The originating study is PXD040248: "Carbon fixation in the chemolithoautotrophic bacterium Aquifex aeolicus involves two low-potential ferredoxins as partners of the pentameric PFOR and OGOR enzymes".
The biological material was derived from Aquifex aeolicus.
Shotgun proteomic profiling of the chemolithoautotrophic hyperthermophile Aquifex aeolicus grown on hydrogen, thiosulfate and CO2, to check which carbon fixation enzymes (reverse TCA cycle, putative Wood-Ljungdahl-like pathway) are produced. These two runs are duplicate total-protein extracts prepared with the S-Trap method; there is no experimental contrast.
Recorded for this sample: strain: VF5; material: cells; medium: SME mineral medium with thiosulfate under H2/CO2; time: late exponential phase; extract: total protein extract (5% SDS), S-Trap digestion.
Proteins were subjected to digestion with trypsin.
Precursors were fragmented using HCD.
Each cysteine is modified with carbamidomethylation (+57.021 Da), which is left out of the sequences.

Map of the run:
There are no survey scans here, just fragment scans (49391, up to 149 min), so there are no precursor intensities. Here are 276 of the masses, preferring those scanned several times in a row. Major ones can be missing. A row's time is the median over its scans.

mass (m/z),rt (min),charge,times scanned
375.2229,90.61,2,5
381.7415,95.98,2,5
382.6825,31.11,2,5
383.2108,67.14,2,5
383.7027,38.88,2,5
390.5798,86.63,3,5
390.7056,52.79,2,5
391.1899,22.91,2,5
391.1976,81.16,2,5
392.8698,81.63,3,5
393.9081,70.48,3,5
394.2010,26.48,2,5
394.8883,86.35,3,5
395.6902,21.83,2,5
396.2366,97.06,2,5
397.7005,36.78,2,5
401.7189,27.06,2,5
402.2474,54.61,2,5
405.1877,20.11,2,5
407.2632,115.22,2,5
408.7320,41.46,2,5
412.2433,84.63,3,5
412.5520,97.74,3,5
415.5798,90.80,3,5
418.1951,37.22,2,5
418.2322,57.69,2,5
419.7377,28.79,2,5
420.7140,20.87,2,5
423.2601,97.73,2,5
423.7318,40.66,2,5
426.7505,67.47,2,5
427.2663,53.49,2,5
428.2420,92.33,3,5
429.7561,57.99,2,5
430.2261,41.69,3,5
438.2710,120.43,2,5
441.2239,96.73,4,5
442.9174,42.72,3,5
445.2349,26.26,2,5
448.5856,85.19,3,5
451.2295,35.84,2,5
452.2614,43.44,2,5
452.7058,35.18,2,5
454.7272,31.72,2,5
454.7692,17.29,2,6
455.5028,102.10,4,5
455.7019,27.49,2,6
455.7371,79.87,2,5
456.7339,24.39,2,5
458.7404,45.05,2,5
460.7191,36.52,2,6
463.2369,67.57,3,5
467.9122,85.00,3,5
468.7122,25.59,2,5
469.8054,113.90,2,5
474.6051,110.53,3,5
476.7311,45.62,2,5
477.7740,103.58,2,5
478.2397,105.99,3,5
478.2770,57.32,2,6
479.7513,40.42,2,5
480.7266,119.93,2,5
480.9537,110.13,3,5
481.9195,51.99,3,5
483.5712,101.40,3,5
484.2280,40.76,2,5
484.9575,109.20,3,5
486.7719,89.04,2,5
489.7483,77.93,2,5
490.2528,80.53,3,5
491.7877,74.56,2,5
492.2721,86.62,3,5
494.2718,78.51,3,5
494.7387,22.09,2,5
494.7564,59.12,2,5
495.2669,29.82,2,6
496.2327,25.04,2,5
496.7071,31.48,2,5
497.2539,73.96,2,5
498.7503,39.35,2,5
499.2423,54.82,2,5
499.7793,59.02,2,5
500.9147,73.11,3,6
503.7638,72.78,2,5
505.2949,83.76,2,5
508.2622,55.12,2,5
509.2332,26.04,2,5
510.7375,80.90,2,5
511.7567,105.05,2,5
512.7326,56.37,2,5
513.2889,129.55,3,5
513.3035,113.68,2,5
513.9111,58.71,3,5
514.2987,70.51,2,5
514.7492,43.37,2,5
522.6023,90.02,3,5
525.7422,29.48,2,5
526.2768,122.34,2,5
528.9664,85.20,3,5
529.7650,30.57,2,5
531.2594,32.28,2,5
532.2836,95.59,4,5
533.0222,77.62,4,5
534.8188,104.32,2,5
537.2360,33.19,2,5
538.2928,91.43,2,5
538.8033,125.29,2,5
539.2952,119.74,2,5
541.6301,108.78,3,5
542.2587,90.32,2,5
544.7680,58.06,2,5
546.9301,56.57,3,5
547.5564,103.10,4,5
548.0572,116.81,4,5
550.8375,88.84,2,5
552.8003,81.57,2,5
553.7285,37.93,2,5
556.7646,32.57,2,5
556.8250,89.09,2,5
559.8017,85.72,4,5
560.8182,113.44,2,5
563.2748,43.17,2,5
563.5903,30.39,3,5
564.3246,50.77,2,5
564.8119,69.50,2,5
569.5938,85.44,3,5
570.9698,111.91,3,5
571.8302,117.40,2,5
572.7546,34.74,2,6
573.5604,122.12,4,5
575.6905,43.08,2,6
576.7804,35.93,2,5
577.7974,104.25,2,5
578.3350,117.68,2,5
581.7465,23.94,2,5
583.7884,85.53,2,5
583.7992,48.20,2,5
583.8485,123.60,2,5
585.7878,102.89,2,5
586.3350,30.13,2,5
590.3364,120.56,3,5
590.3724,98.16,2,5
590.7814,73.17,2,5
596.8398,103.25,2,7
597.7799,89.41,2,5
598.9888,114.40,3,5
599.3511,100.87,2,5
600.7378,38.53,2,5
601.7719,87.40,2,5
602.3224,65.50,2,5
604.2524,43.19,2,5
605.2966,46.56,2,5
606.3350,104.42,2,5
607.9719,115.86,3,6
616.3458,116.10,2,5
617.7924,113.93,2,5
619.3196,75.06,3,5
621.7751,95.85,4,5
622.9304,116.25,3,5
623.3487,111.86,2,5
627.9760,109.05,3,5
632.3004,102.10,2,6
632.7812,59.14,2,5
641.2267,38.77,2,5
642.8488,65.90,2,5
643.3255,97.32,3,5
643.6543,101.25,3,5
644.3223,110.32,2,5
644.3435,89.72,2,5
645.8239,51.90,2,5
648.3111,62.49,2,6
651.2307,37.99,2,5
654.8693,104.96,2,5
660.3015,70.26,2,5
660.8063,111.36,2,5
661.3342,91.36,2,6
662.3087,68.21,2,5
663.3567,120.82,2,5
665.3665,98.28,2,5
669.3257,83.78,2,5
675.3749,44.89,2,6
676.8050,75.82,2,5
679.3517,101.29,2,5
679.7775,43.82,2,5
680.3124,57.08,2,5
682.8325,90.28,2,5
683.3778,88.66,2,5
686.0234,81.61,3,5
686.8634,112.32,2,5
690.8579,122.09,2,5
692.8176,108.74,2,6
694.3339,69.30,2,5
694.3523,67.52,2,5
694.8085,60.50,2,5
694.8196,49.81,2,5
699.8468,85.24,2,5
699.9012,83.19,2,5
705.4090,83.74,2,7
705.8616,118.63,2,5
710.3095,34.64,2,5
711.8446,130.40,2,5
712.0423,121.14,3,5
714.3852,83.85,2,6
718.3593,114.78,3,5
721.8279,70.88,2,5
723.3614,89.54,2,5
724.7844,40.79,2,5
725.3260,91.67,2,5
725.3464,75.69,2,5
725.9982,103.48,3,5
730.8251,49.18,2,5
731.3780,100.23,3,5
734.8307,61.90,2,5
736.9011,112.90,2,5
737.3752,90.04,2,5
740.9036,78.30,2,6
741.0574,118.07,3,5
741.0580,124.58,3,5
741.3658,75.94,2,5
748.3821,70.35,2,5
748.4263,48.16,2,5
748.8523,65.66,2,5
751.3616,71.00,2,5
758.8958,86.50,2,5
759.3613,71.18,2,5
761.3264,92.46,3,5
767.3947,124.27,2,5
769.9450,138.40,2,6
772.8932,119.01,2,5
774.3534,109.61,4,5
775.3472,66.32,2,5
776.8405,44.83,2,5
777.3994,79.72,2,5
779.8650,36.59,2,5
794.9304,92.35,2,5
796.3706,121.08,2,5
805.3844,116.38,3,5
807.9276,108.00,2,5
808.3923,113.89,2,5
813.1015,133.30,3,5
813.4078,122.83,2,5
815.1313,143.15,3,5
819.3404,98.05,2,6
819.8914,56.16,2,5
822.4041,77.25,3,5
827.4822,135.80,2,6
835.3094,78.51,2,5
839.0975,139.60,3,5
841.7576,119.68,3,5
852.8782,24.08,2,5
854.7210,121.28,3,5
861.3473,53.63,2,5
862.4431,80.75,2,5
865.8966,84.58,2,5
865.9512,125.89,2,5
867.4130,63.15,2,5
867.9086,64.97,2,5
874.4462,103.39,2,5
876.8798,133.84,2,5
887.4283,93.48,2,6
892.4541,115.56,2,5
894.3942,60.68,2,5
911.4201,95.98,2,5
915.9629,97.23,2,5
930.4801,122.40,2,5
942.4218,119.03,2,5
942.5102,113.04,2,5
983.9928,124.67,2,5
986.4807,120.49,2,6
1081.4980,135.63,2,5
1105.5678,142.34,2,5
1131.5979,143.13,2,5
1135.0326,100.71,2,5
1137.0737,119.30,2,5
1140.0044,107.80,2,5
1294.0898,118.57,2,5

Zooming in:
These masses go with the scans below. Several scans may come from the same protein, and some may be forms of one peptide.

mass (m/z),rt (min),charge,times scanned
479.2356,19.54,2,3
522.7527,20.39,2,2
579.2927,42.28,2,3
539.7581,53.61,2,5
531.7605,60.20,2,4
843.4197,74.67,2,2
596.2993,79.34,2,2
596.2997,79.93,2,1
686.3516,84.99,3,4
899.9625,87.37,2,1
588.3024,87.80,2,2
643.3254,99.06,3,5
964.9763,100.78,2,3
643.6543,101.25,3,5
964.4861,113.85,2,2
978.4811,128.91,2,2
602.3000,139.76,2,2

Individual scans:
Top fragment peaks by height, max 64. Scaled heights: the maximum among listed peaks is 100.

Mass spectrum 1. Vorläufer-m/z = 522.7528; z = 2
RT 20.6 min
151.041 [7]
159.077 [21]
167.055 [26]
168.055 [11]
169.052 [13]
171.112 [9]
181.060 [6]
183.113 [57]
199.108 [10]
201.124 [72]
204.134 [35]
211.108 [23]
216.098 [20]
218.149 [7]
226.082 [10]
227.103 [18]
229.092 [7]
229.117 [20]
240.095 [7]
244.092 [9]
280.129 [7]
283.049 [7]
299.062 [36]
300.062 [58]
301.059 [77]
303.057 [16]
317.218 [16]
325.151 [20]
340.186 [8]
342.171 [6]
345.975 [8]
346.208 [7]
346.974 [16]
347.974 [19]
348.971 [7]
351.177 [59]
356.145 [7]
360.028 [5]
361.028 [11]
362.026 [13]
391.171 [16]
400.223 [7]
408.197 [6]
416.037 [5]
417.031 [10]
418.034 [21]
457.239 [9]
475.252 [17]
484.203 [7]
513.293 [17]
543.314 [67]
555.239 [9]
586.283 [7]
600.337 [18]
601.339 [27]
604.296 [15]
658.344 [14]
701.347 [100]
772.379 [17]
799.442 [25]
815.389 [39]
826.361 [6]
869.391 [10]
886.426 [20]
Explained peaks:
| m/z | ion |
|---|---|
| 543.314 | y_5 |
| 204.134 | y_2 |
| 159.077 | b_2 |
| 886.426 | y_8 |
| 772.379 | y_7 |
| 317.218 | y_3 |
| 658.344 | y_6 |
Candidates, best first:
1) SANNDPEIGK: probable
Likely also present: EVNPEEQAK (2+, m/z 522.25): y_2 218.149, b_2 229.117, y_3 346.208, y_4 475.252, y_5 604.296, y_6 701.347, y_7 815.389, b_7 826.361

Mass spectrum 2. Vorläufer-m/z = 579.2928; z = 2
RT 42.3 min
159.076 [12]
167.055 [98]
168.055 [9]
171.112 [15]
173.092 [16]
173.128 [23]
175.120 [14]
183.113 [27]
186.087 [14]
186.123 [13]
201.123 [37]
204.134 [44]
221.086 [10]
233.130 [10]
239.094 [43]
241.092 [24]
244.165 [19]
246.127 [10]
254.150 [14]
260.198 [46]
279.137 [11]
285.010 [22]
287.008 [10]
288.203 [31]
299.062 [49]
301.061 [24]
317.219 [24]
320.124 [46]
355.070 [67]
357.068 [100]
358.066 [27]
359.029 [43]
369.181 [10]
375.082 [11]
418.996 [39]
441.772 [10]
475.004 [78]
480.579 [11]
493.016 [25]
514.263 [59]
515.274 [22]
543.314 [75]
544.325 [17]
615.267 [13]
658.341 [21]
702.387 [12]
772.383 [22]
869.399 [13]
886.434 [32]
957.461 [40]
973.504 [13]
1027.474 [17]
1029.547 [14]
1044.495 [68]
Compared with scan 1, the neutral mass is about 113.08 Da heavier. The peaks in common include scan 1's y_2, y_3, y_5, y_6, y_7 and y_8.
Explained peaks:
| m/z | ion |
|---|---|
| 543.314 | y_5 |
| 1044.495 | y_10 |
| 204.134 | y_2 |
| 957.461 | y_9 |
| 201.123 | b_2 |
| 886.434 | y_8 |
| 183.113 | b_2-H2O |
| 317.219 | y_3 |
| 173.128 | a_2 |
| 772.383 | y_7 |
| 658.341 | y_6 |
| 244.165 | a_3 |
| 1027.474 | y_10-NH3 |
| 254.150 | b_3-H2O |
| 186.123 | y_2-H2O |
| 615.267 | b_6 |
| 869.399 | y_8-NH3 |
| 369.181 | b_4-NH3 |
Candidates, best first:
1) ISANNDPEIGK: confident

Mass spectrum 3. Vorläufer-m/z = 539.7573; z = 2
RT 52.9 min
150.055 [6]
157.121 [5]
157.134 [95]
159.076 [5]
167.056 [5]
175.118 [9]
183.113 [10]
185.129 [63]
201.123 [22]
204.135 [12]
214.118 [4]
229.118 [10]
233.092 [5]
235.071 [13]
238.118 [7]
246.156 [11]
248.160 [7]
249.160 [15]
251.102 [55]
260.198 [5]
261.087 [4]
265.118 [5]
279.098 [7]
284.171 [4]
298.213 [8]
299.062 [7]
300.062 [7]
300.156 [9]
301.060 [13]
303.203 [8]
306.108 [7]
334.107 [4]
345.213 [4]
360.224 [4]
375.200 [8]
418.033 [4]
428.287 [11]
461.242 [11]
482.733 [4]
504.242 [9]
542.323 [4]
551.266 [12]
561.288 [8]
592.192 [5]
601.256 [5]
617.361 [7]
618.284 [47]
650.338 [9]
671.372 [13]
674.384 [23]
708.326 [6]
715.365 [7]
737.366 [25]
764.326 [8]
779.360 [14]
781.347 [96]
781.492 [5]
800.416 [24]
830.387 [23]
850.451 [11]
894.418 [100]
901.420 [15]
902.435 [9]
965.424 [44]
Explained peaks:
| m/z | ion |
|---|---|
| 157.134 | a_2 |
| 185.129 | b_2 |
| 965.424 | y_9 |
| 830.387 | y_8-CH4SO |
| 779.360 | y_7 |
| 204.135 | y_2 |
| 300.156 | b_3 |
| 303.203 | y_3 |
| 561.288 | y_5 |
| 715.365 | y_7-CH4SO |
| 708.326 | y_6 |
| 334.107 | internal DAM(ox) |
Candidates, best first:
1) IADAM(ox)EEVGK: confident

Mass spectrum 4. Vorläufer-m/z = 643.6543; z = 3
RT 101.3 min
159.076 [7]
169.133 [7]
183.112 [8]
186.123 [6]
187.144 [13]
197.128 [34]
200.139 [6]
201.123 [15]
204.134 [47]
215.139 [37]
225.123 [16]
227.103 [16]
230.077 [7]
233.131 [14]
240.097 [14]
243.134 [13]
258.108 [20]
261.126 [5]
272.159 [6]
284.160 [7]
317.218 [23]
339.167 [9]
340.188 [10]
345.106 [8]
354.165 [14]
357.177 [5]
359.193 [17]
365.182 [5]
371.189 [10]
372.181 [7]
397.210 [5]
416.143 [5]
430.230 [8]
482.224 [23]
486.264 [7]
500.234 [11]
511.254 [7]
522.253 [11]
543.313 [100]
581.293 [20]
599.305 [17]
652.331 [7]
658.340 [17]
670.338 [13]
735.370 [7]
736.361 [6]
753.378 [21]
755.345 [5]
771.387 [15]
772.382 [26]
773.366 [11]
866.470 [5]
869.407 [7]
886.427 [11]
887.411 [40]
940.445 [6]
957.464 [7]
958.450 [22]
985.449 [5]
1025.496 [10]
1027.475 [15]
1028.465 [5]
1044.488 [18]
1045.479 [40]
Relative to scan 2, this peptide measures about 771.37 Da heavier. Shared peaks include scan 2's y_2, y_3, y_5, y_6 and y_7.
Explained peaks:
| m/z | ion |
|---|---|
| 543.313 | y_5 |
| 204.134 | y_2 |
| 887.411 | y_8 |
| 1045.479 | y_10 |
| 215.139 | a_2 |
| 772.382 | y_7 |
| 482.224 | b_4-H2O |
| 317.218 | y_3 |
| 958.450 | y_9 |
| 753.378 | b_7-H2O |
| 581.293 | b_5-H2O |
| 258.108 | internal EQ |
| 599.305 | b_5 |
| 658.340 | y_6 |
| 225.123 | b_2-H2O |
| 227.103 | internal PE |
| 201.123 | internal IS |
| 771.387 | b_7 |
| 1027.475 | y_10-H2O |
| 354.165 | b_3-H2O |
| 240.097 | internal EQ-H2O |
| 670.338 | b_6 |
| 243.134 | b_2 |
| 500.234 | b_4 |
| 340.188 | internal PEI |
| 371.189 | internal IEQ |
| 339.167 | internal EQV-H2O |
| 183.112 | internal IS-H2O |
| 345.106 | internal N(deam)ND |
| 869.407 | y_8-H2O |
| 159.076 | internal SA |
| 652.331 | b_6-H2O |
| 230.077 | internal N(deam)N |
| 186.123 | y_2-H2O |
| 272.159 | y_5++ |
| 416.143 | internal AN(deam)ND |
| 357.177 | internal EQV |
| 397.210 | internal PEIG |
Candidates, best first:
1) EIEQVATISAN(deam)NDPEIGK: likely
2) EIEQVATISANN(deam)DPEIGK: unlikely

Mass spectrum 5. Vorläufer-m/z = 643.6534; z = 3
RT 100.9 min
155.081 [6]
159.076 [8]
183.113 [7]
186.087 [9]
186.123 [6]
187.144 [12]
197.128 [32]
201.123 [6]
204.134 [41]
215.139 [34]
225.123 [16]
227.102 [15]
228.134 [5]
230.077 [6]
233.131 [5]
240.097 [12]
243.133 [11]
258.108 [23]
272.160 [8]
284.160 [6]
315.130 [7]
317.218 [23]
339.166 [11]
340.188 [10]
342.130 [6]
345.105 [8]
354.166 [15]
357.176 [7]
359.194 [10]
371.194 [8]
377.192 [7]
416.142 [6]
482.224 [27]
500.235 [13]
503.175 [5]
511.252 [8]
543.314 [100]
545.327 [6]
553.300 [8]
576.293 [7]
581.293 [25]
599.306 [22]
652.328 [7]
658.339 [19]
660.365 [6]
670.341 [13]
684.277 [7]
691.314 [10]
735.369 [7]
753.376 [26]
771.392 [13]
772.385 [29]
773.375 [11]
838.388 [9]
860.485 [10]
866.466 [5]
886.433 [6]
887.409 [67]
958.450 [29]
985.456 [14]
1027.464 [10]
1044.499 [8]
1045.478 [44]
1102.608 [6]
Against scan 2, this peptide measures about 771.37 Da heavier. Recurring here: that scan's y_2, y_3, y_5, y_6 and y_7.
Explained peaks:
| m/z | ion |
|---|---|
| 543.314 | y_5 |
| 887.409 | y_8 |
| 1045.478 | y_10 |
| 204.134 | y_2 |
| 215.139 | a_2 |
| 958.450 | y_9 |
| 772.385 | y_7 |
| 482.224 | b_4-H2O |
| 753.376 | b_7-H2O |
| 581.293 | b_5-H2O |
| 258.108 | internal EQ |
| 317.218 | y_3 |
| 599.306 | b_5 |
| 658.339 | y_6 |
| 225.123 | b_2-H2O |
| 227.102 | internal PE |
| 354.166 | b_3-H2O |
| 771.392 | b_7 |
| 500.235 | b_4 |
| 670.341 | b_6 |
| 240.097 | internal EQ-H2O |
| 339.166 | internal EQV-H2O |
| 243.133 | b_2 |
| 340.188 | internal PEI |
| 1027.464 | y_10-H2O |
| 272.160 | y_5++ |
| 371.194 | internal IEQ |
| 345.105 | internal N(deam)ND |
| 159.076 | internal SA |
| 183.113 | internal IS-H2O |
| 652.328 | b_6-H2O |
| 357.176 | internal EQV |
| 342.130 | internal DPE |
| 201.123 | internal IS |
| 230.077 | internal N(deam)N |
| 416.142 | internal AN(deam)ND |
| 186.123 | y_2-H2O |
| 228.134 | internal QV |
| 866.466 | b_8-H2O |
Candidates, best first:
1) EIEQVATISAN(deam)NDPEIGK: likely
2) EIEQVATISANN(deam)DPEIGK: unlikely

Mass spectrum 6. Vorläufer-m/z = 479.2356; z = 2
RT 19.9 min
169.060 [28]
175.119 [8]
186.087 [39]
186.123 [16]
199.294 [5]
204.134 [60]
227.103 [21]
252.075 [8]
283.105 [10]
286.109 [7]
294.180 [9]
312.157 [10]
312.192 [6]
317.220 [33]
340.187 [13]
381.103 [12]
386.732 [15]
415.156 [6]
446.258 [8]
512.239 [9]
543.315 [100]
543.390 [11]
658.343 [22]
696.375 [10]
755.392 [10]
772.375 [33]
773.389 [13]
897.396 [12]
Compared with scan 1, the neutral mass is about 87.03 Da lighter. The peaks in common include that scan's y_2, y_3, y_5, y_6 and y_7.
Explained peaks:
| m/z | ion |
|---|---|
| 543.315 | y_5 |
| 204.134 | y_2 |
| 186.087 | b_2 |
| 772.375 | y_7 |
| 317.220 | y_3 |
| 169.060 | b_2-NH3 |
| 658.343 | y_6 |
| 227.103 | internal PE |
| 186.123 | y_2-H2O |
| 340.187 | internal PEI |
| 283.105 | b_3-NH3 |
| 446.258 | y_4 |
| 415.156 | b_4 |
Candidates, best first:
1) ANNDPEIGK: confident

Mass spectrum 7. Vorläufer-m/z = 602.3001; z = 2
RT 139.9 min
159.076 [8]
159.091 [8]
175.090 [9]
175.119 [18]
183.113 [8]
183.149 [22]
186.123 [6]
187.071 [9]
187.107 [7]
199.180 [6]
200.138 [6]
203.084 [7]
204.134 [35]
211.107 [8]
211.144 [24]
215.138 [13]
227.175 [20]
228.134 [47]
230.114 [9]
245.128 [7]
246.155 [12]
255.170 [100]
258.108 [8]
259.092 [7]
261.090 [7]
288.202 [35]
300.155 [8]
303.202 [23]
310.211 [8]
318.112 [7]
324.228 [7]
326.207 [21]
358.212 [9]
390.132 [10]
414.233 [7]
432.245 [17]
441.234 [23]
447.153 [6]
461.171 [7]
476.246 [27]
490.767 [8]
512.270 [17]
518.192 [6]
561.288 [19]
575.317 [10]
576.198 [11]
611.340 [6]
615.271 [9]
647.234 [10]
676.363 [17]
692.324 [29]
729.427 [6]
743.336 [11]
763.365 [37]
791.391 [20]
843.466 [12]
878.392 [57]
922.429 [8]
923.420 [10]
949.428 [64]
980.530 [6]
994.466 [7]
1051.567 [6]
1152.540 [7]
Against scan 3, the neutral mass is about 125.09 Da heavier. The peaks in common include scan 3's y_2, y_3 and y_5.
Explained peaks:
| m/z | ion |
|---|---|
| 255.170 | b_2 |
| 949.428 | y_9 |
| 878.392 | y_8 |
| 763.365 | y_7 |
| 204.134 | y_2 |
| 692.324 | y_6 |
| 441.234 | b_4 |
| 303.202 | y_3 |
| 326.207 | b_3 |
| 227.175 | a_2 |
| 561.288 | y_5 |
| 512.270 | b_5 |
| 432.245 | y_4 |
| 390.132 | internal MEE |
| 175.090 | internal AM-CO |
| 187.071 | internal AD |
| 258.108 | internal ADA |
| 159.076 | internal AD-CO |
| 300.155 | internal IAD |
| 318.112 | internal DAM |
| 414.233 | y_4-H2O |
| 203.084 | internal AM |
| 461.171 | internal AMEE |
| 261.090 | internal ME |
| 187.107 | y_2-NH3 |
| 259.092 | internal EE |
| 447.153 | internal DAME |
| 186.123 | y_2-H2O |
Candidates, best first:
1) (fo)-IIADAMEEVGK: probable

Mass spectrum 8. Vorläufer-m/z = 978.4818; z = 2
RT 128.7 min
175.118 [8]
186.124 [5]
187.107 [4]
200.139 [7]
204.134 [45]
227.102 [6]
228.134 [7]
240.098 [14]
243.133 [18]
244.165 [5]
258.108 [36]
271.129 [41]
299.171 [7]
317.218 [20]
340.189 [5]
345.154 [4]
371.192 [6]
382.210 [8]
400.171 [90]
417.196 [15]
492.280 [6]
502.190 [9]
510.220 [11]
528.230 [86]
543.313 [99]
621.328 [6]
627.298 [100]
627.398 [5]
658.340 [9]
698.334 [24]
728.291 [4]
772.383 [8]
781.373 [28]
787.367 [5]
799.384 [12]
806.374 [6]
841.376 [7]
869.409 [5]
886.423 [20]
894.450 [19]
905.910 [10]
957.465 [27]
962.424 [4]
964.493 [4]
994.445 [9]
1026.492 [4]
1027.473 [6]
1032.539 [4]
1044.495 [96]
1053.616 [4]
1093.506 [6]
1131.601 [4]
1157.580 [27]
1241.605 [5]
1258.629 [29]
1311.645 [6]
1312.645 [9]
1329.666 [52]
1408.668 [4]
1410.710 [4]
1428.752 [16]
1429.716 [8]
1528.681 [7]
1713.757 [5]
Compared with scan 2, this peptide measures about 798.38 Da heavier. Shared peaks include that scan's y_2, y_3, y_5, y_6, y_7, y_8, y_9 and y_10.
Explained peaks:
| m/z | ion |
|---|---|
| 627.298 | b_5 |
| 543.313 | y_5 |
| 1044.495 | y_10 |
| 400.171 | b_3 |
| 528.230 | b_4 |
| 1329.666 | y_13 |
| 204.134 | y_2 |
| 271.129 | b_2 |
| 258.108 | internal EQ |
| 1258.629 | y_12 |
| 781.373 | b_7-H2O |
| 1157.580 | y_11 |
| 957.465 | y_9 |
| 698.334 | b_6 |
| 886.423 | y_8 |
| 317.218 | y_3 |
| 894.450 | b_8-H2O |
| 243.133 | a_2 |
| 240.098 | internal EQ-H2O |
| 799.384 | b_7 |
| 510.220 | b_4-H2O |
| 658.340 | y_6 |
| 1312.645 | y_13-NH3 |
| 772.383 | y_7 |
| 299.171 | internal QVA |
| 228.134 | internal QV |
| 200.139 | internal QV-CO |
| 227.102 | internal PE |
| 1311.645 | y_13-H2O |
| 371.192 | internal IEQ |
| 1027.473 | y_10-NH3 |
| 340.189 | internal PEI |
| 186.124 | y_2-H2O |
| 1241.605 | y_12-NH3 |
| 187.107 | y_2-NH3 |
| 1410.710 | y_14-H2O |
| 1026.492 | y_10-H2O |
Candidates, best first:
1) (fo)-EIEQVATISANNDPEIGK: probable

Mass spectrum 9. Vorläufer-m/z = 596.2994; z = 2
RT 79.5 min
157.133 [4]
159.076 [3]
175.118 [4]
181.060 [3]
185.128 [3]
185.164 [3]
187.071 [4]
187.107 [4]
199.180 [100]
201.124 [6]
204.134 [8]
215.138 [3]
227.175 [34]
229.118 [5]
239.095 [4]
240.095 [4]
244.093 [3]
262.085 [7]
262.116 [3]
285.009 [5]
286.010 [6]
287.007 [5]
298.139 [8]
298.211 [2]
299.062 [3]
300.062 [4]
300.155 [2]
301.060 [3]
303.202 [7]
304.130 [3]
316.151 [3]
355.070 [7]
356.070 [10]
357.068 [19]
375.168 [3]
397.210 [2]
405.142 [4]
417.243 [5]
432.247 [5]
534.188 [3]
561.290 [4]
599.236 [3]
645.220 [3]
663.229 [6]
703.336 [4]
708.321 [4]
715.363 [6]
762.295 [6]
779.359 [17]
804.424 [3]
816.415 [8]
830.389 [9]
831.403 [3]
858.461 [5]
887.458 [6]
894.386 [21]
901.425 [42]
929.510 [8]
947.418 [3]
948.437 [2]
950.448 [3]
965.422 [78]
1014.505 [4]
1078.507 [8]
Compared with scan 3, this peptide measures about 113.08 Da heavier. The peaks in common include that scan's y_2, y_3, y_5, y_6, y_7 and y_9. Moved by the same mass: scan 3's b_2 to 298.211 (b_3 here).
Explained peaks:
| m/z | ion |
|---|---|
| 199.180 | a_2 |
| 965.422 | y_9 |
| 901.425 | y_9-CH4SO |
| 227.175 | b_2 |
| 894.386 | y_8 |
| 779.359 | y_7 |
| 830.389 | y_8-CH4SO |
| 204.134 | y_2 |
| 1078.507 | y_10 |
| 303.202 | y_3 |
| 715.363 | y_7-CH4SO |
| 201.124 | internal EV-CO |
| 229.118 | internal EV |
| 432.247 | y_4 |
| 561.290 | y_5 |
| 1014.505 | y_10-CH4SO |
| 708.321 | y_6 |
| 187.071 | internal AD |
| 157.133 | internal IA-CO |
| 405.142 | internal ADAM(ox) |
| 187.107 | y_2-NH3 |
| 185.128 | internal IA |
| 947.418 | y_9-H2O |
| 159.076 | internal AD-CO |
| 298.211 | b_3 |
| 300.155 | internal IAD |
Candidates, best first:
1) IIADAM(ox)EEVGK: confident

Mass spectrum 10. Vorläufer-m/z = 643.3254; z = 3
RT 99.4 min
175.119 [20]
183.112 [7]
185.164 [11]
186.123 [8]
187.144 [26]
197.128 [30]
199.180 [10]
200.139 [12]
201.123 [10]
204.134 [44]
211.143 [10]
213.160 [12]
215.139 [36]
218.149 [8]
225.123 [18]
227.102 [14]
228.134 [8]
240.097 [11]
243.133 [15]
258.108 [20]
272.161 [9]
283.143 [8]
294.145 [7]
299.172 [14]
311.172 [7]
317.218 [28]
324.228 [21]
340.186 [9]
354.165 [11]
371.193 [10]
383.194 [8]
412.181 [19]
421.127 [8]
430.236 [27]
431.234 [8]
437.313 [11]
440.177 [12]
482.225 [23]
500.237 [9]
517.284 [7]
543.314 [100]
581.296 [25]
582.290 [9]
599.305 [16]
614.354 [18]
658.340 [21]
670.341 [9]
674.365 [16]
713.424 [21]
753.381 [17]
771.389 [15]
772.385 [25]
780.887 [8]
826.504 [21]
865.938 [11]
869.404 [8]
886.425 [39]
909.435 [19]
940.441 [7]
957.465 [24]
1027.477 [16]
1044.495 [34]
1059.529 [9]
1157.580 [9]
Compared with scan 8, the neutral mass is about 27.99 Da lighter. Shared peaks include scan 8's y_3, y_5, y_6, y_7, y_8, y_9, y_10 and y_11. Moved by the same mass: scan 8's b_2 to 243.133, b_4 to 500.237, b_5 to 599.305, b_6 to 670.341, b_7 to 771.389.
Explained peaks:
| m/z | ion |
|---|---|
| 543.314 | y_5 |
| 204.134 | y_2 |
| 886.425 | y_8 |
| 215.139 | a_2 |
| 1044.495 | y_10 |
| 317.218 | y_3 |
| 581.296 | b_5-H2O |
| 772.385 | y_7 |
| 957.465 | y_9 |
| 482.225 | b_4-H2O |
| 658.340 | y_6 |
| 258.108 | internal EQ |
| 225.123 | b_2-H2O |
| 753.381 | b_7-H2O |
| 1027.477 | y_10-NH3 |
| 599.305 | b_5 |
| 771.389 | b_7 |
| 243.133 | b_2 |
| 227.102 | internal PE |
| 299.172 | internal QVA |
| 200.139 | internal QV-CO |
| 240.097 | internal EQ-H2O |
| 354.165 | b_3-H2O |
| 201.123 | internal IS |
| 371.193 | internal IEQ |
| 1157.580 | y_11 |
| 272.161 | y_5++ |
| 500.237 | b_4 |
| 670.341 | b_6 |
| 340.186 | internal PEI |
| 869.404 | y_8-NH3 |
| 186.123 | y_2-H2O |
| 228.134 | internal QV |
| 183.112 | internal IS-H2O |
| 940.441 | y_9-NH3 |
Candidates, best first:
1) EIEQVATISANNDPEIGK: confident

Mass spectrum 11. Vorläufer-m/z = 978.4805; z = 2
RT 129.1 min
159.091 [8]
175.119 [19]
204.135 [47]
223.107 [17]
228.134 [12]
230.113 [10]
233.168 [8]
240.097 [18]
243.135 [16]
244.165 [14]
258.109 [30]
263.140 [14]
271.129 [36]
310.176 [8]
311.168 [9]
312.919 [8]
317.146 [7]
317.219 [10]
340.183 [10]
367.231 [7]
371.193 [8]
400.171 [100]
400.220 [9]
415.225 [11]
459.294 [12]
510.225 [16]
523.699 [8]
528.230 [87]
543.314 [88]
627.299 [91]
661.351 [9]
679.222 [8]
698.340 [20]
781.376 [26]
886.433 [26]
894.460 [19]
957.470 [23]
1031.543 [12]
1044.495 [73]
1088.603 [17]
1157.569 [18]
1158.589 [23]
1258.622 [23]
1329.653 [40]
Same precursor as scan 8 and at about the same time. The peaks in common include that scan's y_3, y_5, y_8, y_9, y_10, y_11, y_12 and y_13.
Explained peaks:
| m/z | ion |
|---|---|
| 400.171 | b_3 |
| 627.299 | b_5 |
| 543.314 | y_5 |
| 528.230 | b_4 |
| 1044.495 | y_10 |
| 204.135 | y_2 |
| 1329.653 | y_13 |
| 271.129 | b_2 |
| 258.109 | internal EQ |
| 781.376 | b_7-H2O |
| 886.433 | y_8 |
| 1258.622 | y_12 |
| 957.470 | y_9 |
| 698.340 | b_6 |
| 894.460 | b_8-H2O |
| 240.097 | internal EQ-H2O |
| 1157.569 | y_11 |
| 243.135 | a_2 |
| 510.225 | b_4-H2O |
| 228.134 | internal QV |
| 230.113 | internal EQ-CO |
| 317.219 | y_3 |
| 400.220 | internal QVAT |
| 371.193 | internal IEQ |
Candidates, best first:
1) (fo)-EIEQVATISANNDPEIGK: probable

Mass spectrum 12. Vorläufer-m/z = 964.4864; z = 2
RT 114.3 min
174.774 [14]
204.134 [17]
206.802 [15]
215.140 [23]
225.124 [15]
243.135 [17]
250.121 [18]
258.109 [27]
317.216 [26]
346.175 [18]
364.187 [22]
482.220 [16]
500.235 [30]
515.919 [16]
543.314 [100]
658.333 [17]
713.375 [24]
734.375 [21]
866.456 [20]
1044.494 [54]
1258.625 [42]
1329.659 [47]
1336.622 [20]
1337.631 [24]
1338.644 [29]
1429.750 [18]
Same neutral mass as scan 10, in a different charge state, but 15 min later. The peaks in common include that scan's b_2, b_4, y_2, y_3, y_5, y_6 and y_10.
Explained peaks:
| m/z | ion |
|---|---|
| 543.314 | y_5 |
| 1044.494 | y_10 |
| 1329.659 | y_13 |
| 1258.625 | y_12 |
| 500.235 | b_4 |
| 258.109 | internal EQ |
| 317.216 | y_3 |
| 215.140 | a_2 |
| 866.456 | b_8-H2O |
| 204.134 | y_2 |
| 243.135 | b_2 |
| 658.333 | y_6 |
| 482.220 | b_4-H2O |
| 225.124 | b_2-H2O |
Candidates, best first:
1) EIEQVATISANNDPEIGK: confident

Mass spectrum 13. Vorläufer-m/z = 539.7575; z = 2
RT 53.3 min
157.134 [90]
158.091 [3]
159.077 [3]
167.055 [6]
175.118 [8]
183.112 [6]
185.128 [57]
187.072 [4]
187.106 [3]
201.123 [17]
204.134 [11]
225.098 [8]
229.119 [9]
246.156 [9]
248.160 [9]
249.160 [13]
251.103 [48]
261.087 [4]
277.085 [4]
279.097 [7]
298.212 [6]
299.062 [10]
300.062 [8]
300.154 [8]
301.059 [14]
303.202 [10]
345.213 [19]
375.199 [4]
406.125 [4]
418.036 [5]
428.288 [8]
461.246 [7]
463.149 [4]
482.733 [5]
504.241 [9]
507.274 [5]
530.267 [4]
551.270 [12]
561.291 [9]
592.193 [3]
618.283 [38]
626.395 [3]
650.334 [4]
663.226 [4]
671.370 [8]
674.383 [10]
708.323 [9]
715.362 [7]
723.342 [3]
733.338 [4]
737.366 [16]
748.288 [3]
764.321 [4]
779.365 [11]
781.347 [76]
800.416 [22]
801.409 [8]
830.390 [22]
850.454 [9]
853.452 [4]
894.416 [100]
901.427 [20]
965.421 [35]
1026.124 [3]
The same precursor as scan 3 and at about the same time. Shared peaks include scan 3's b_2, b_3, y_2, y_3, y_5, y_6, y_7 and y_9.
Explained peaks:
| m/z | ion |
|---|---|
| 157.134 | a_2 |
| 185.128 | b_2 |
| 965.421 | y_9 |
| 830.390 | y_8-CH4SO |
| 901.427 | y_9-CH4SO |
| 204.134 | y_2 |
| 779.365 | y_7 |
| 303.202 | y_3 |
| 708.323 | y_6 |
| 561.291 | y_5 |
| 300.154 | b_3 |
| 715.362 | y_7-CH4SO |
| 406.125 | internal M(ox)EE |
| 463.149 | internal DAM(ox)E |
| 187.106 | y_2-NH3 |
Candidates, best first:
1) IADAM(ox)EEVGK: confident

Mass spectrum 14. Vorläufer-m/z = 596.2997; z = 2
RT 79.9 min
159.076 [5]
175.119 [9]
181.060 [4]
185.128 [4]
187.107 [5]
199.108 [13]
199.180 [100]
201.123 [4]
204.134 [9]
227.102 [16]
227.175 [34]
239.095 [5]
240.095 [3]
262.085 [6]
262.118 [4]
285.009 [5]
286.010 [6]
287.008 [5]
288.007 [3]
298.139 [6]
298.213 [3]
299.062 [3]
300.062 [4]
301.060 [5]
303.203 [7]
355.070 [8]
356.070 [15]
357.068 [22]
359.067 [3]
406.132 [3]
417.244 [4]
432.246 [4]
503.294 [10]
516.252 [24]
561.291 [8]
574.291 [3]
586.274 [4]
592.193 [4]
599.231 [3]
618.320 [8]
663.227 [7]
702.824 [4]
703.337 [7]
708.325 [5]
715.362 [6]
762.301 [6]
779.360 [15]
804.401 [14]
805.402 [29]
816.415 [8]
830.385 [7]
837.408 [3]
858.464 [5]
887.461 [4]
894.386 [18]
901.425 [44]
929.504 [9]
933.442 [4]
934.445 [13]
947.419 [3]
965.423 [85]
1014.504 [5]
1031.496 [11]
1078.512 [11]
Same precursor as scan 9 and at about the same time. Recurring here: that scan's y_3, y_4, y_5, y_6, y_7, y_8, y_9 and y_10.
Explained peaks:
| m/z | ion |
|---|---|
| 199.180 | a_2 |
| 965.423 | y_9 |
| 901.425 | y_9-CH4SO |
| 227.175 | b_2 |
| 894.386 | y_8 |
| 779.360 | y_7 |
| 1078.512 | y_10 |
| 204.134 | y_2 |
| 561.291 | y_5 |
| 830.385 | y_8-CH4SO |
| 303.203 | y_3 |
| 715.362 | y_7-CH4SO |
| 187.107 | y_2-NH3 |
| 708.325 | y_6 |
| 1014.504 | y_10-CH4SO |
| 185.128 | internal IA |
| 432.246 | y_4 |
| 298.213 | b_3 |
| 947.419 | y_9-H2O |
Candidates, best first:
1) IIADAM(ox)EEVGK: confident
Likely also present: GTPEWDSLQR (2+, m/z 594.79): b_2 159.076, y_1 175.119, y_4 503.294, y_5 618.320, y_6 804.401, y_7 933.442

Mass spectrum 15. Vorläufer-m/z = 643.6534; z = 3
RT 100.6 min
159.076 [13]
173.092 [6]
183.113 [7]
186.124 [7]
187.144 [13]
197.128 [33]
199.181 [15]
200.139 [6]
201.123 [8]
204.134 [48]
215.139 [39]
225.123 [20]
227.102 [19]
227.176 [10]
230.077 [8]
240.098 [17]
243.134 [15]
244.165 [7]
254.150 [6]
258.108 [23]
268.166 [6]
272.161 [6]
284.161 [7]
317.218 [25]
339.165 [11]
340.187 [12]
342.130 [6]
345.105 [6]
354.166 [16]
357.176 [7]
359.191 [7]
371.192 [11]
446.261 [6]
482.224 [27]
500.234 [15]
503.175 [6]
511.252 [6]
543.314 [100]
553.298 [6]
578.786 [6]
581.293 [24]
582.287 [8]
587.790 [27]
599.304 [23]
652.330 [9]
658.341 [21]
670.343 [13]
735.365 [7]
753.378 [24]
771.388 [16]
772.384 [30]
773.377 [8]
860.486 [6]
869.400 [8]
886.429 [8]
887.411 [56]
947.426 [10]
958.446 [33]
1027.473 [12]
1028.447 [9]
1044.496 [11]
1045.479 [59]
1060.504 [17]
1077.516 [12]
Compared with scan 12, the neutral mass is about 0.98 Da heavier. The peaks in common include scan 12's b_2, b_4, y_2, y_3, y_5 and y_6. Shifted by that mass: scan 12's y_10 to 1045.479.
Explained peaks:
| m/z | ion |
|---|---|
| 543.314 | y_5 |
| 1045.479 | y_10 |
| 887.411 | y_8 |
| 204.134 | y_2 |
| 215.139 | a_2 |
| 958.446 | y_9 |
| 772.384 | y_7 |
| 482.224 | b_4-H2O |
| 317.218 | y_3 |
| 753.378 | b_7-H2O |
| 581.293 | b_5-H2O |
| 258.108 | internal EQ |
| 599.304 | b_5 |
| 658.341 | y_6 |
| 225.123 | b_2-H2O |
| 227.102 | internal PE |
| 240.098 | internal EQ-H2O |
| 354.166 | b_3-H2O |
| 771.388 | b_7 |
| 500.234 | b_4 |
| 243.134 | b_2 |
| 159.076 | internal SA |
| 670.343 | b_6 |
| 340.187 | internal PEI |
| 1027.473 | y_10-H2O |
| 371.192 | internal IEQ |
| 339.165 | internal EQV-H2O |
| 1028.447 | y_10-NH3 |
| 652.330 | b_6-H2O |
| 869.400 | y_8-H2O |
| 230.077 | internal N(deam)N |
| 201.123 | internal IS |
| 357.176 | internal EQV |
| 183.113 | internal IS-H2O |
| 186.124 | y_2-H2O |
| 345.105 | internal N(deam)ND |
| 173.092 | internal AT |
| 342.130 | internal DPE |
| 446.261 | y_4 |
| 272.161 | y_5++ |
Candidates, best first:
1) EIEQVATISAN(deam)NDPEIGK: probable
2) EIEQVATISANN(deam)DPEIGK: unlikely

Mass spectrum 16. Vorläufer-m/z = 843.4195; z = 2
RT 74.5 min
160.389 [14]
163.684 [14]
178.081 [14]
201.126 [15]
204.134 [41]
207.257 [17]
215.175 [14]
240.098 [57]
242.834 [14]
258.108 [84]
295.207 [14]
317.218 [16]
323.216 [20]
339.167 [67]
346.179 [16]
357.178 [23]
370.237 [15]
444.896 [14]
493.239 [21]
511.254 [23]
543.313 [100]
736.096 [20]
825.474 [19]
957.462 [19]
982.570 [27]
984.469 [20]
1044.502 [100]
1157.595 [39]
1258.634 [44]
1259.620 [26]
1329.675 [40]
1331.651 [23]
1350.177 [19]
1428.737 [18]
Relative to scan 10, the neutral mass is about 242.13 Da lighter. The peaks in common include that scan's y_2, y_3, y_5, y_9, y_10 and y_11. Shifted by that mass: scan 10's b_4 to 258.108 (b_2 here), b_5 to 357.178 (b_3 here).
Explained peaks:
| m/z | ion |
|---|---|
| 543.313 | y_5 |
| 1044.502 | y_10 |
| 258.108 | b_2 |
| 339.167 | b_3-H2O |
| 240.098 | b_2-H2O |
| 1258.634 | y_12 |
| 204.134 | y_2 |
| 1329.675 | y_13 |
| 1157.595 | y_11 |
| 357.178 | b_3 |
| 511.254 | b_5-H2O |
| 957.462 | y_9 |
| 1428.737 | y_14 |
| 317.218 | y_3 |
| 201.126 | internal IS |
Candidates, best first:
1) EQVATISANNDPEIGK: confident

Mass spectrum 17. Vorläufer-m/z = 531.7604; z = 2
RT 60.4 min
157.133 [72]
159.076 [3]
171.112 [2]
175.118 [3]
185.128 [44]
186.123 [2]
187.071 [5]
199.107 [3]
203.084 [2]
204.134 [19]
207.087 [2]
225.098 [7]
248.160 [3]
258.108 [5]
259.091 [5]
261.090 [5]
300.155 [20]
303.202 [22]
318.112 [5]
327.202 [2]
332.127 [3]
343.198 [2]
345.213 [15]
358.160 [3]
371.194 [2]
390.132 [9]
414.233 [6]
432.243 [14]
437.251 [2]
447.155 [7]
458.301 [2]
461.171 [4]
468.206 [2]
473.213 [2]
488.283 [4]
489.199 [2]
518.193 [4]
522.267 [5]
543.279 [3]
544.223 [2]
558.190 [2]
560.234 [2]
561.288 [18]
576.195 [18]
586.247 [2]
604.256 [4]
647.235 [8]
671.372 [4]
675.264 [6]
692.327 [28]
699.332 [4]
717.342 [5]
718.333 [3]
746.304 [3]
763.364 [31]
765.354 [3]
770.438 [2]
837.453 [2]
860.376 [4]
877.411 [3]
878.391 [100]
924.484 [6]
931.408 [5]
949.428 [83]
Relative to scan 3, the neutral mass is about 15.99 Da lighter. The peaks in common include scan 3's b_2, b_3, y_2, y_3 and y_5. Shifted by that mass: scan 3's y_6 to 692.327, y_7 to 763.364, y_9 to 949.428.
Explained peaks:
| m/z | ion |
|---|---|
| 878.391 | y_8 |
| 949.428 | y_9 |
| 157.133 | a_2 |
| 185.128 | b_2 |
| 763.364 | y_7 |
| 692.327 | y_6 |
| 303.202 | y_3 |
| 300.155 | b_3 |
| 204.134 | y_2 |
| 561.288 | y_5 |
| 432.243 | y_4 |
| 390.132 | internal MEE |
| 447.155 | internal DAME |
| 414.233 | y_4-H2O |
| 187.071 | internal AD |
| 261.090 | internal ME |
| 318.112 | internal DAM |
| 259.091 | internal EE |
| 258.108 | internal ADA |
| 860.376 | y_8-H2O |
| 461.171 | internal AMEE |
| 332.127 | internal AME |
| 543.279 | y_5-H2O |
| 159.076 | internal AD-CO |
| 358.160 | internal EEV |
| 371.194 | b_4 |
| 489.199 | internal MEEV |
| 186.123 | y_2-H2O |
| 343.198 | a_4 |
| 203.084 | internal AM |
Candidates, best first:
1) IADAMEEVGK: confident

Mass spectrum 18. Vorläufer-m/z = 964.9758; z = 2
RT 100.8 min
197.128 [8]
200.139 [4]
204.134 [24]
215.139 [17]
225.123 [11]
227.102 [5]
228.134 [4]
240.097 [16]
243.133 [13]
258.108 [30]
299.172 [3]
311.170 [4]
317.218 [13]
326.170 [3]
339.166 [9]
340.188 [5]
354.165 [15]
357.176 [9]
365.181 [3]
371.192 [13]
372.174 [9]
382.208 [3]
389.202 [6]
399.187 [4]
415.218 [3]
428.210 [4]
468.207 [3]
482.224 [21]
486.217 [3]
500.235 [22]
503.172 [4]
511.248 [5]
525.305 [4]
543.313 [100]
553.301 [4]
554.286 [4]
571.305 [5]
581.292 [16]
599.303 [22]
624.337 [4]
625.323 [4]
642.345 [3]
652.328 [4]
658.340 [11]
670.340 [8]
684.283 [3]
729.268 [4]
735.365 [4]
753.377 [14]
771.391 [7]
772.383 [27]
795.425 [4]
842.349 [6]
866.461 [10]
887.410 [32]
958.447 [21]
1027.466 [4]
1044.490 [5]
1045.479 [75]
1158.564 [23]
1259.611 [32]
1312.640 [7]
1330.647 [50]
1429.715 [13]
Same neutral mass as scan 15, in a different charge state and at about the same time. The peaks in common include scan 15's y_2, y_3, y_5, y_6, y_7, y_8, y_9 and y_10.
Explained peaks:
| m/z | ion |
|---|---|
| 543.313 | y_5 |
| 1045.479 | y_10 |
| 1330.647 | y_13 |
| 1259.611 | y_12 |
| 887.410 | y_8 |
| 258.108 | internal EQ |
| 772.383 | y_7 |
| 204.134 | y_2 |
| 1158.564 | y_11 |
| 599.303 | b_5 |
| 500.235 | b_4 |
| 958.447 | y_9 |
| 482.224 | b_4-H2O |
| 215.139 | a_2 |
| 240.097 | internal EQ-H2O |
| 581.292 | b_5-H2O |
| 354.165 | b_3-H2O |
| 753.377 | b_7-H2O |
| 317.218 | y_3 |
| 371.192 | internal IEQ |
| 243.133 | b_2 |
| 1429.715 | y_14 |
| 225.123 | b_2-H2O |
| 658.340 | y_6 |
| 866.461 | b_8-H2O |
| 372.174 | b_3 |
| 339.166 | internal EQV-H2O |
| 357.176 | internal EQV |
| 670.340 | b_6 |
| 771.391 | b_7 |
| 1312.640 | y_13-H2O |
| 227.102 | internal PE |
| 340.188 | internal PEI |
| 571.305 | a_5 |
| 228.134 | internal QV |
| 525.305 | y_5-H2O |
| 200.139 | internal QV-CO |
| 1027.466 | y_10-H2O |
| 428.210 | internal EQVA |
| 652.328 | b_6-H2O |
| 642.345 | a_6 |
| 299.172 | internal QVA |
Candidates, best first:
1) EIEQVATISAN(deam)NDPEIGK: probable

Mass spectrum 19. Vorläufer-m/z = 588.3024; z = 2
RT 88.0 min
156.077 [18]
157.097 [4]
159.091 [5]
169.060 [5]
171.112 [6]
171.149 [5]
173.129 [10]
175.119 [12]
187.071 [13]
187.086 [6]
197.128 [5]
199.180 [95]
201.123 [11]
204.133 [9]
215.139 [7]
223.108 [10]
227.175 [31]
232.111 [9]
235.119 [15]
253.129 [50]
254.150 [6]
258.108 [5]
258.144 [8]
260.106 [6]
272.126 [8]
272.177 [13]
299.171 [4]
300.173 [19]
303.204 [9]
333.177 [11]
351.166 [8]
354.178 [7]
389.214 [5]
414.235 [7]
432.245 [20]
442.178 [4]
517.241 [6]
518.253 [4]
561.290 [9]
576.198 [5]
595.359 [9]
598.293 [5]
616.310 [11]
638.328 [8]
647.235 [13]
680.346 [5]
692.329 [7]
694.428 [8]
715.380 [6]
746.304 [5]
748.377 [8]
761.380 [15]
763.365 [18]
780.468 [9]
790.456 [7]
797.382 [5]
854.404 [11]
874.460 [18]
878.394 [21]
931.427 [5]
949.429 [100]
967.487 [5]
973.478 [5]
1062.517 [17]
Compared with scan 9, the neutral mass is about 15.99 Da lighter. The peaks in common include that scan's b_2, y_2, y_3, y_4 and y_5. Moved by the same mass: that scan's y_6 to 692.329, y_7 to 763.365, y_8 to 878.394, y_9 to 949.429, y_10 to 1062.517.
Explained peaks:
| m/z | ion |
|---|---|
| 949.429 | y_9 |
| 199.180 | a_2 |
| 227.175 | b_2 |
| 878.394 | y_8 |
| 432.245 | y_4 |
| 763.365 | y_7 |
| 1062.517 | y_10 |
| 187.071 | internal AD |
| 303.204 | y_3 |
| 204.133 | y_2 |
| 561.290 | y_5 |
| 692.329 | y_6 |
| 414.235 | y_4-H2O |
| 258.108 | internal ADA |
| 931.427 | y_9-H2O |
| 157.097 | internal VG |
Candidates, best first:
1) IIADAMEEVGK: confident

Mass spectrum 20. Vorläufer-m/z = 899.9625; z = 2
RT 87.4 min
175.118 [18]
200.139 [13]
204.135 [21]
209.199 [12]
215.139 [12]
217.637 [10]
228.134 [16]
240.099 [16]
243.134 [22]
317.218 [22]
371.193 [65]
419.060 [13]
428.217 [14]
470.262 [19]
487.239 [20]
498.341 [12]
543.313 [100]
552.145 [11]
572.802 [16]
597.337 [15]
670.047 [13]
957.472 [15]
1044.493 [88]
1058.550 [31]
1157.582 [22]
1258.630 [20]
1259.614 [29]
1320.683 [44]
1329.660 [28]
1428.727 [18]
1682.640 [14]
Relative to scan 16, this peptide measures about 113.09 Da heavier. Recurring here: that scan's y_3, y_5, y_9, y_10, y_11, y_12, y_13 and y_14. Shifted by that mass: that scan's b_2 to 371.193 (b_3 here), b_3 to 470.262 (b_4 here).
Explained peaks:
| m/z | ion |
|---|---|
| 543.313 | y_5 |
| 1044.493 | y_10 |
| 371.193 | b_3 |
| 1329.660 | y_13 |
| 1157.582 | y_11 |
| 317.218 | y_3 |
| 243.134 | b_2 |
| 204.135 | y_2 |
| 1258.630 | y_12 |
| 470.262 | b_4 |
| 1428.727 | y_14 |
| 228.134 | internal QV |
| 957.472 | y_9 |
| 428.217 | internal EQVA |
| 200.139 | internal QV-CO |
| 215.139 | a_2 |
Candidates, best first:
1) IEQVATISANNDPEIGK: confident

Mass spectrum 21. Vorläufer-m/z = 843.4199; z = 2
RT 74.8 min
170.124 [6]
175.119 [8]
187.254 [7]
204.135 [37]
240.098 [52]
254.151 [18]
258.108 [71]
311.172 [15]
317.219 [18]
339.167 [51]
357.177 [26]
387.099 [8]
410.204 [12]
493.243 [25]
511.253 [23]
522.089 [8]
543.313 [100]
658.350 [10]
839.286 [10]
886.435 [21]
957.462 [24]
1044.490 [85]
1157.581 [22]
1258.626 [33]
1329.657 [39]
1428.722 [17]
The same precursor as scan 16 and at about the same time. Shared peaks include scan 16's y_3, y_5, y_9, y_10, y_11, y_12, y_13 and y_14.
Explained peaks:
| m/z | ion |
|---|---|
| 543.313 | y_5 |
| 1044.490 | y_10 |
| 258.108 | b_2 |
| 240.098 | b_2-H2O |
| 339.167 | b_3-H2O |
| 1329.657 | y_13 |
| 204.135 | y_2 |
| 1258.626 | y_12 |
| 357.177 | b_3 |
| 957.462 | y_9 |
| 511.253 | b_5-H2O |
| 1157.581 | y_11 |
| 886.435 | y_8 |
| 317.219 | y_3 |
| 1428.722 | y_14 |
| 410.204 | b_4-H2O |
Candidates, best first:
1) EQVATISANNDPEIGK: confident

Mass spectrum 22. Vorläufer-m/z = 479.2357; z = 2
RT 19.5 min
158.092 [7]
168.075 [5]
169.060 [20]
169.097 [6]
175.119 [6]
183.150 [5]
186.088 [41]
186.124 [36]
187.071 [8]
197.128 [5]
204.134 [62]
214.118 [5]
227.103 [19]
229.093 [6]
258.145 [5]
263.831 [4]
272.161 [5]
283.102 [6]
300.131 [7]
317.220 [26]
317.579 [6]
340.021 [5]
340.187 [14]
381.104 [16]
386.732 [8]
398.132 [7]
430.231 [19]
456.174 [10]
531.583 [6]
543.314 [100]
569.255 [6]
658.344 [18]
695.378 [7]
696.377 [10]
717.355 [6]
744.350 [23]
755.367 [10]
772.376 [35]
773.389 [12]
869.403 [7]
Same precursor as scan 6 and at about the same time. Recurring here: scan 6's b_2, y_2, y_3, y_5, y_6 and y_7.
Explained peaks:
| m/z | ion |
|---|---|
| 543.314 | y_5 |
| 204.134 | y_2 |
| 186.088 | b_2 |
| 186.124 | y_2-H2O |
| 772.376 | y_7 |
| 317.220 | y_3 |
| 169.060 | b_2-NH3 |
| 227.103 | internal PE |
| 658.344 | y_6 |
| 340.187 | internal PEI |
| 456.174 | internal NDPE |
| 158.092 | a_2 |
| 869.403 | y_8-NH3 |
| 300.131 | b_3 |
| 398.132 | b_4-NH3 |
| 283.102 | b_3-NH3 |
| 229.093 | internal NN |
| 272.161 | y_5++ |
| 168.075 | b_2-H2O |
Candidates, best first:
1) ANNDPEIGK: confident

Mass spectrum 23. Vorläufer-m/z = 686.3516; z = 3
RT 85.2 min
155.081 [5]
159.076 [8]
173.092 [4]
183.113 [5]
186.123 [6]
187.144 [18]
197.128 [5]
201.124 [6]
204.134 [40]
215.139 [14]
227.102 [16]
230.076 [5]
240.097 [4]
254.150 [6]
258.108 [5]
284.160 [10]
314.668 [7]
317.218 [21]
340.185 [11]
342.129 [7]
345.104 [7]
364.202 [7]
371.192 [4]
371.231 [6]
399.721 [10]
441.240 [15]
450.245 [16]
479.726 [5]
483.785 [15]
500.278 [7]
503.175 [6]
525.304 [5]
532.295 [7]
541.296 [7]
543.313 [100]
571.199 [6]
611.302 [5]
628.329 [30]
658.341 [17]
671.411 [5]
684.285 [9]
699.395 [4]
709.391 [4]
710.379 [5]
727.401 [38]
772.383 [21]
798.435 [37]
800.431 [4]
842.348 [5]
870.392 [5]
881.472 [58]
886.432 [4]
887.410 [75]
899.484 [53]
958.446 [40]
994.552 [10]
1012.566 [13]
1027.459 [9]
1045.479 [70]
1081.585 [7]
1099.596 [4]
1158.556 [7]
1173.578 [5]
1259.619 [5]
Compared with scan 15, the neutral mass is about 128.09 Da heavier. Recurring here: scan 15's y_2, y_3, y_5, y_6, y_7, y_8, y_9 and y_10. Moved by the same mass: scan 15's b_2 to 371.231 (b_3 here), b_4 to 628.329 (b_5 here), b_5 to 727.401 (b_6 here), b_6 to 798.435 (b_7 here), b_7 to 899.484 (b_8 here).
Explained peaks:
| m/z | ion |
|---|---|
| 543.313 | y_5 |
| 887.410 | y_8 |
| 1045.479 | y_10 |
| 881.472 | b_8-H2O |
| 899.484 | b_8 |
| 958.446 | y_9 |
| 204.134 | y_2 |
| 727.401 | b_6 |
| 798.435 | b_7 |
| 628.329 | b_5 |
| 317.218 | y_3 |
| 772.383 | y_7 |
| 187.144 | internal TI-CO |
| 658.341 | y_6 |
| 227.102 | internal PE |
| 450.245 | b_8++ |
| 441.240 | b_8-H2O++ |
| 215.139 | internal TI |
| 1012.566 | b_9 |
| 340.185 | internal PEI |
| 399.721 | b_7++ |
| 994.552 | b_9-H2O |
| 1027.459 | y_10-H2O |
| 159.076 | internal SA |
| 364.202 | b_6++ |
| 314.668 | b_5++ |
| 541.296 | b_10-H2O++ |
| 342.129 | internal DPE |
| 1081.585 | b_10-H2O |
| 345.104 | internal N(deam)ND |
| 1158.556 | y_11 |
| 186.123 | y_2-H2O |
| 201.124 | internal IS |
| 371.231 | b_3 |
| 183.113 | internal IS-H2O |
| 155.081 | internal AT-H2O |
| 1259.619 | y_12 |
| 197.128 | internal TI-H2O |
| 479.726 | y_9++ |
| 525.304 | y_5-H2O |
| 611.302 | b_5-NH3 |
| 230.076 | internal N(deam)N |
| 258.108 | internal EQ |
| 1099.596 | b_10 |
| 709.391 | b_6-H2O |
| 240.097 | internal EQ-H2O |
| 173.092 | internal AT |
| 371.192 | internal IEQ |
Candidates, best first:
1) KEIEQVATISAN(deam)NDPEIGK: probable

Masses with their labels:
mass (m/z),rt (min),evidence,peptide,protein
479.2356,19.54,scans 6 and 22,ANNDPEIGK,groEL
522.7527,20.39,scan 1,SANNDPEIGK,groEL
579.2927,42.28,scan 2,ISANNDPEIGK,groEL
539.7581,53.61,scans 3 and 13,IADAM(ox)EEVGK,groEL
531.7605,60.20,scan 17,IADAMEEVGK,groEL
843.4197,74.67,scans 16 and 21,EQVATISANNDPEIGK,groEL
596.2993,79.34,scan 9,IIADAM(ox)EEVGK,groEL
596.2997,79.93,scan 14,IIADAM(ox)EEVGK,groEL
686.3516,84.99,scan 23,KEIEQVATISAN(deam)NDPEIGK,groEL
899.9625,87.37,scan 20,IEQVATISANNDPEIGK,groEL
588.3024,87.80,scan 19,IIADAMEEVGK,groEL
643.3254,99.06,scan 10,EIEQVATISANNDPEIGK,groEL
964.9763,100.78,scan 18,EIEQVATISAN(deam)NDPEIGK,groEL
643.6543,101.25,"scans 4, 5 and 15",EIEQVATISAN(deam)NDPEIGK (site uncertain),groEL
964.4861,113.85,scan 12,EIEQVATISANNDPEIGK,groEL
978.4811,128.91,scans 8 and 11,(fo)-EIEQVATISANNDPEIGK,groEL
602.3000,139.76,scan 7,(fo)-IIADAMEEVGK,groEL

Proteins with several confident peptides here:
- Scans 1, 2, 3, 4, 5, 6, 7, 8, 9, 10, 11, 12, 13, 14, 15, 16, 17, 18, 19, 20, 21, 22 and 23: 9 peptides of Chaperonin GroEL (groEL, O67943). These scans cover residues 142-171 of its 545 residues.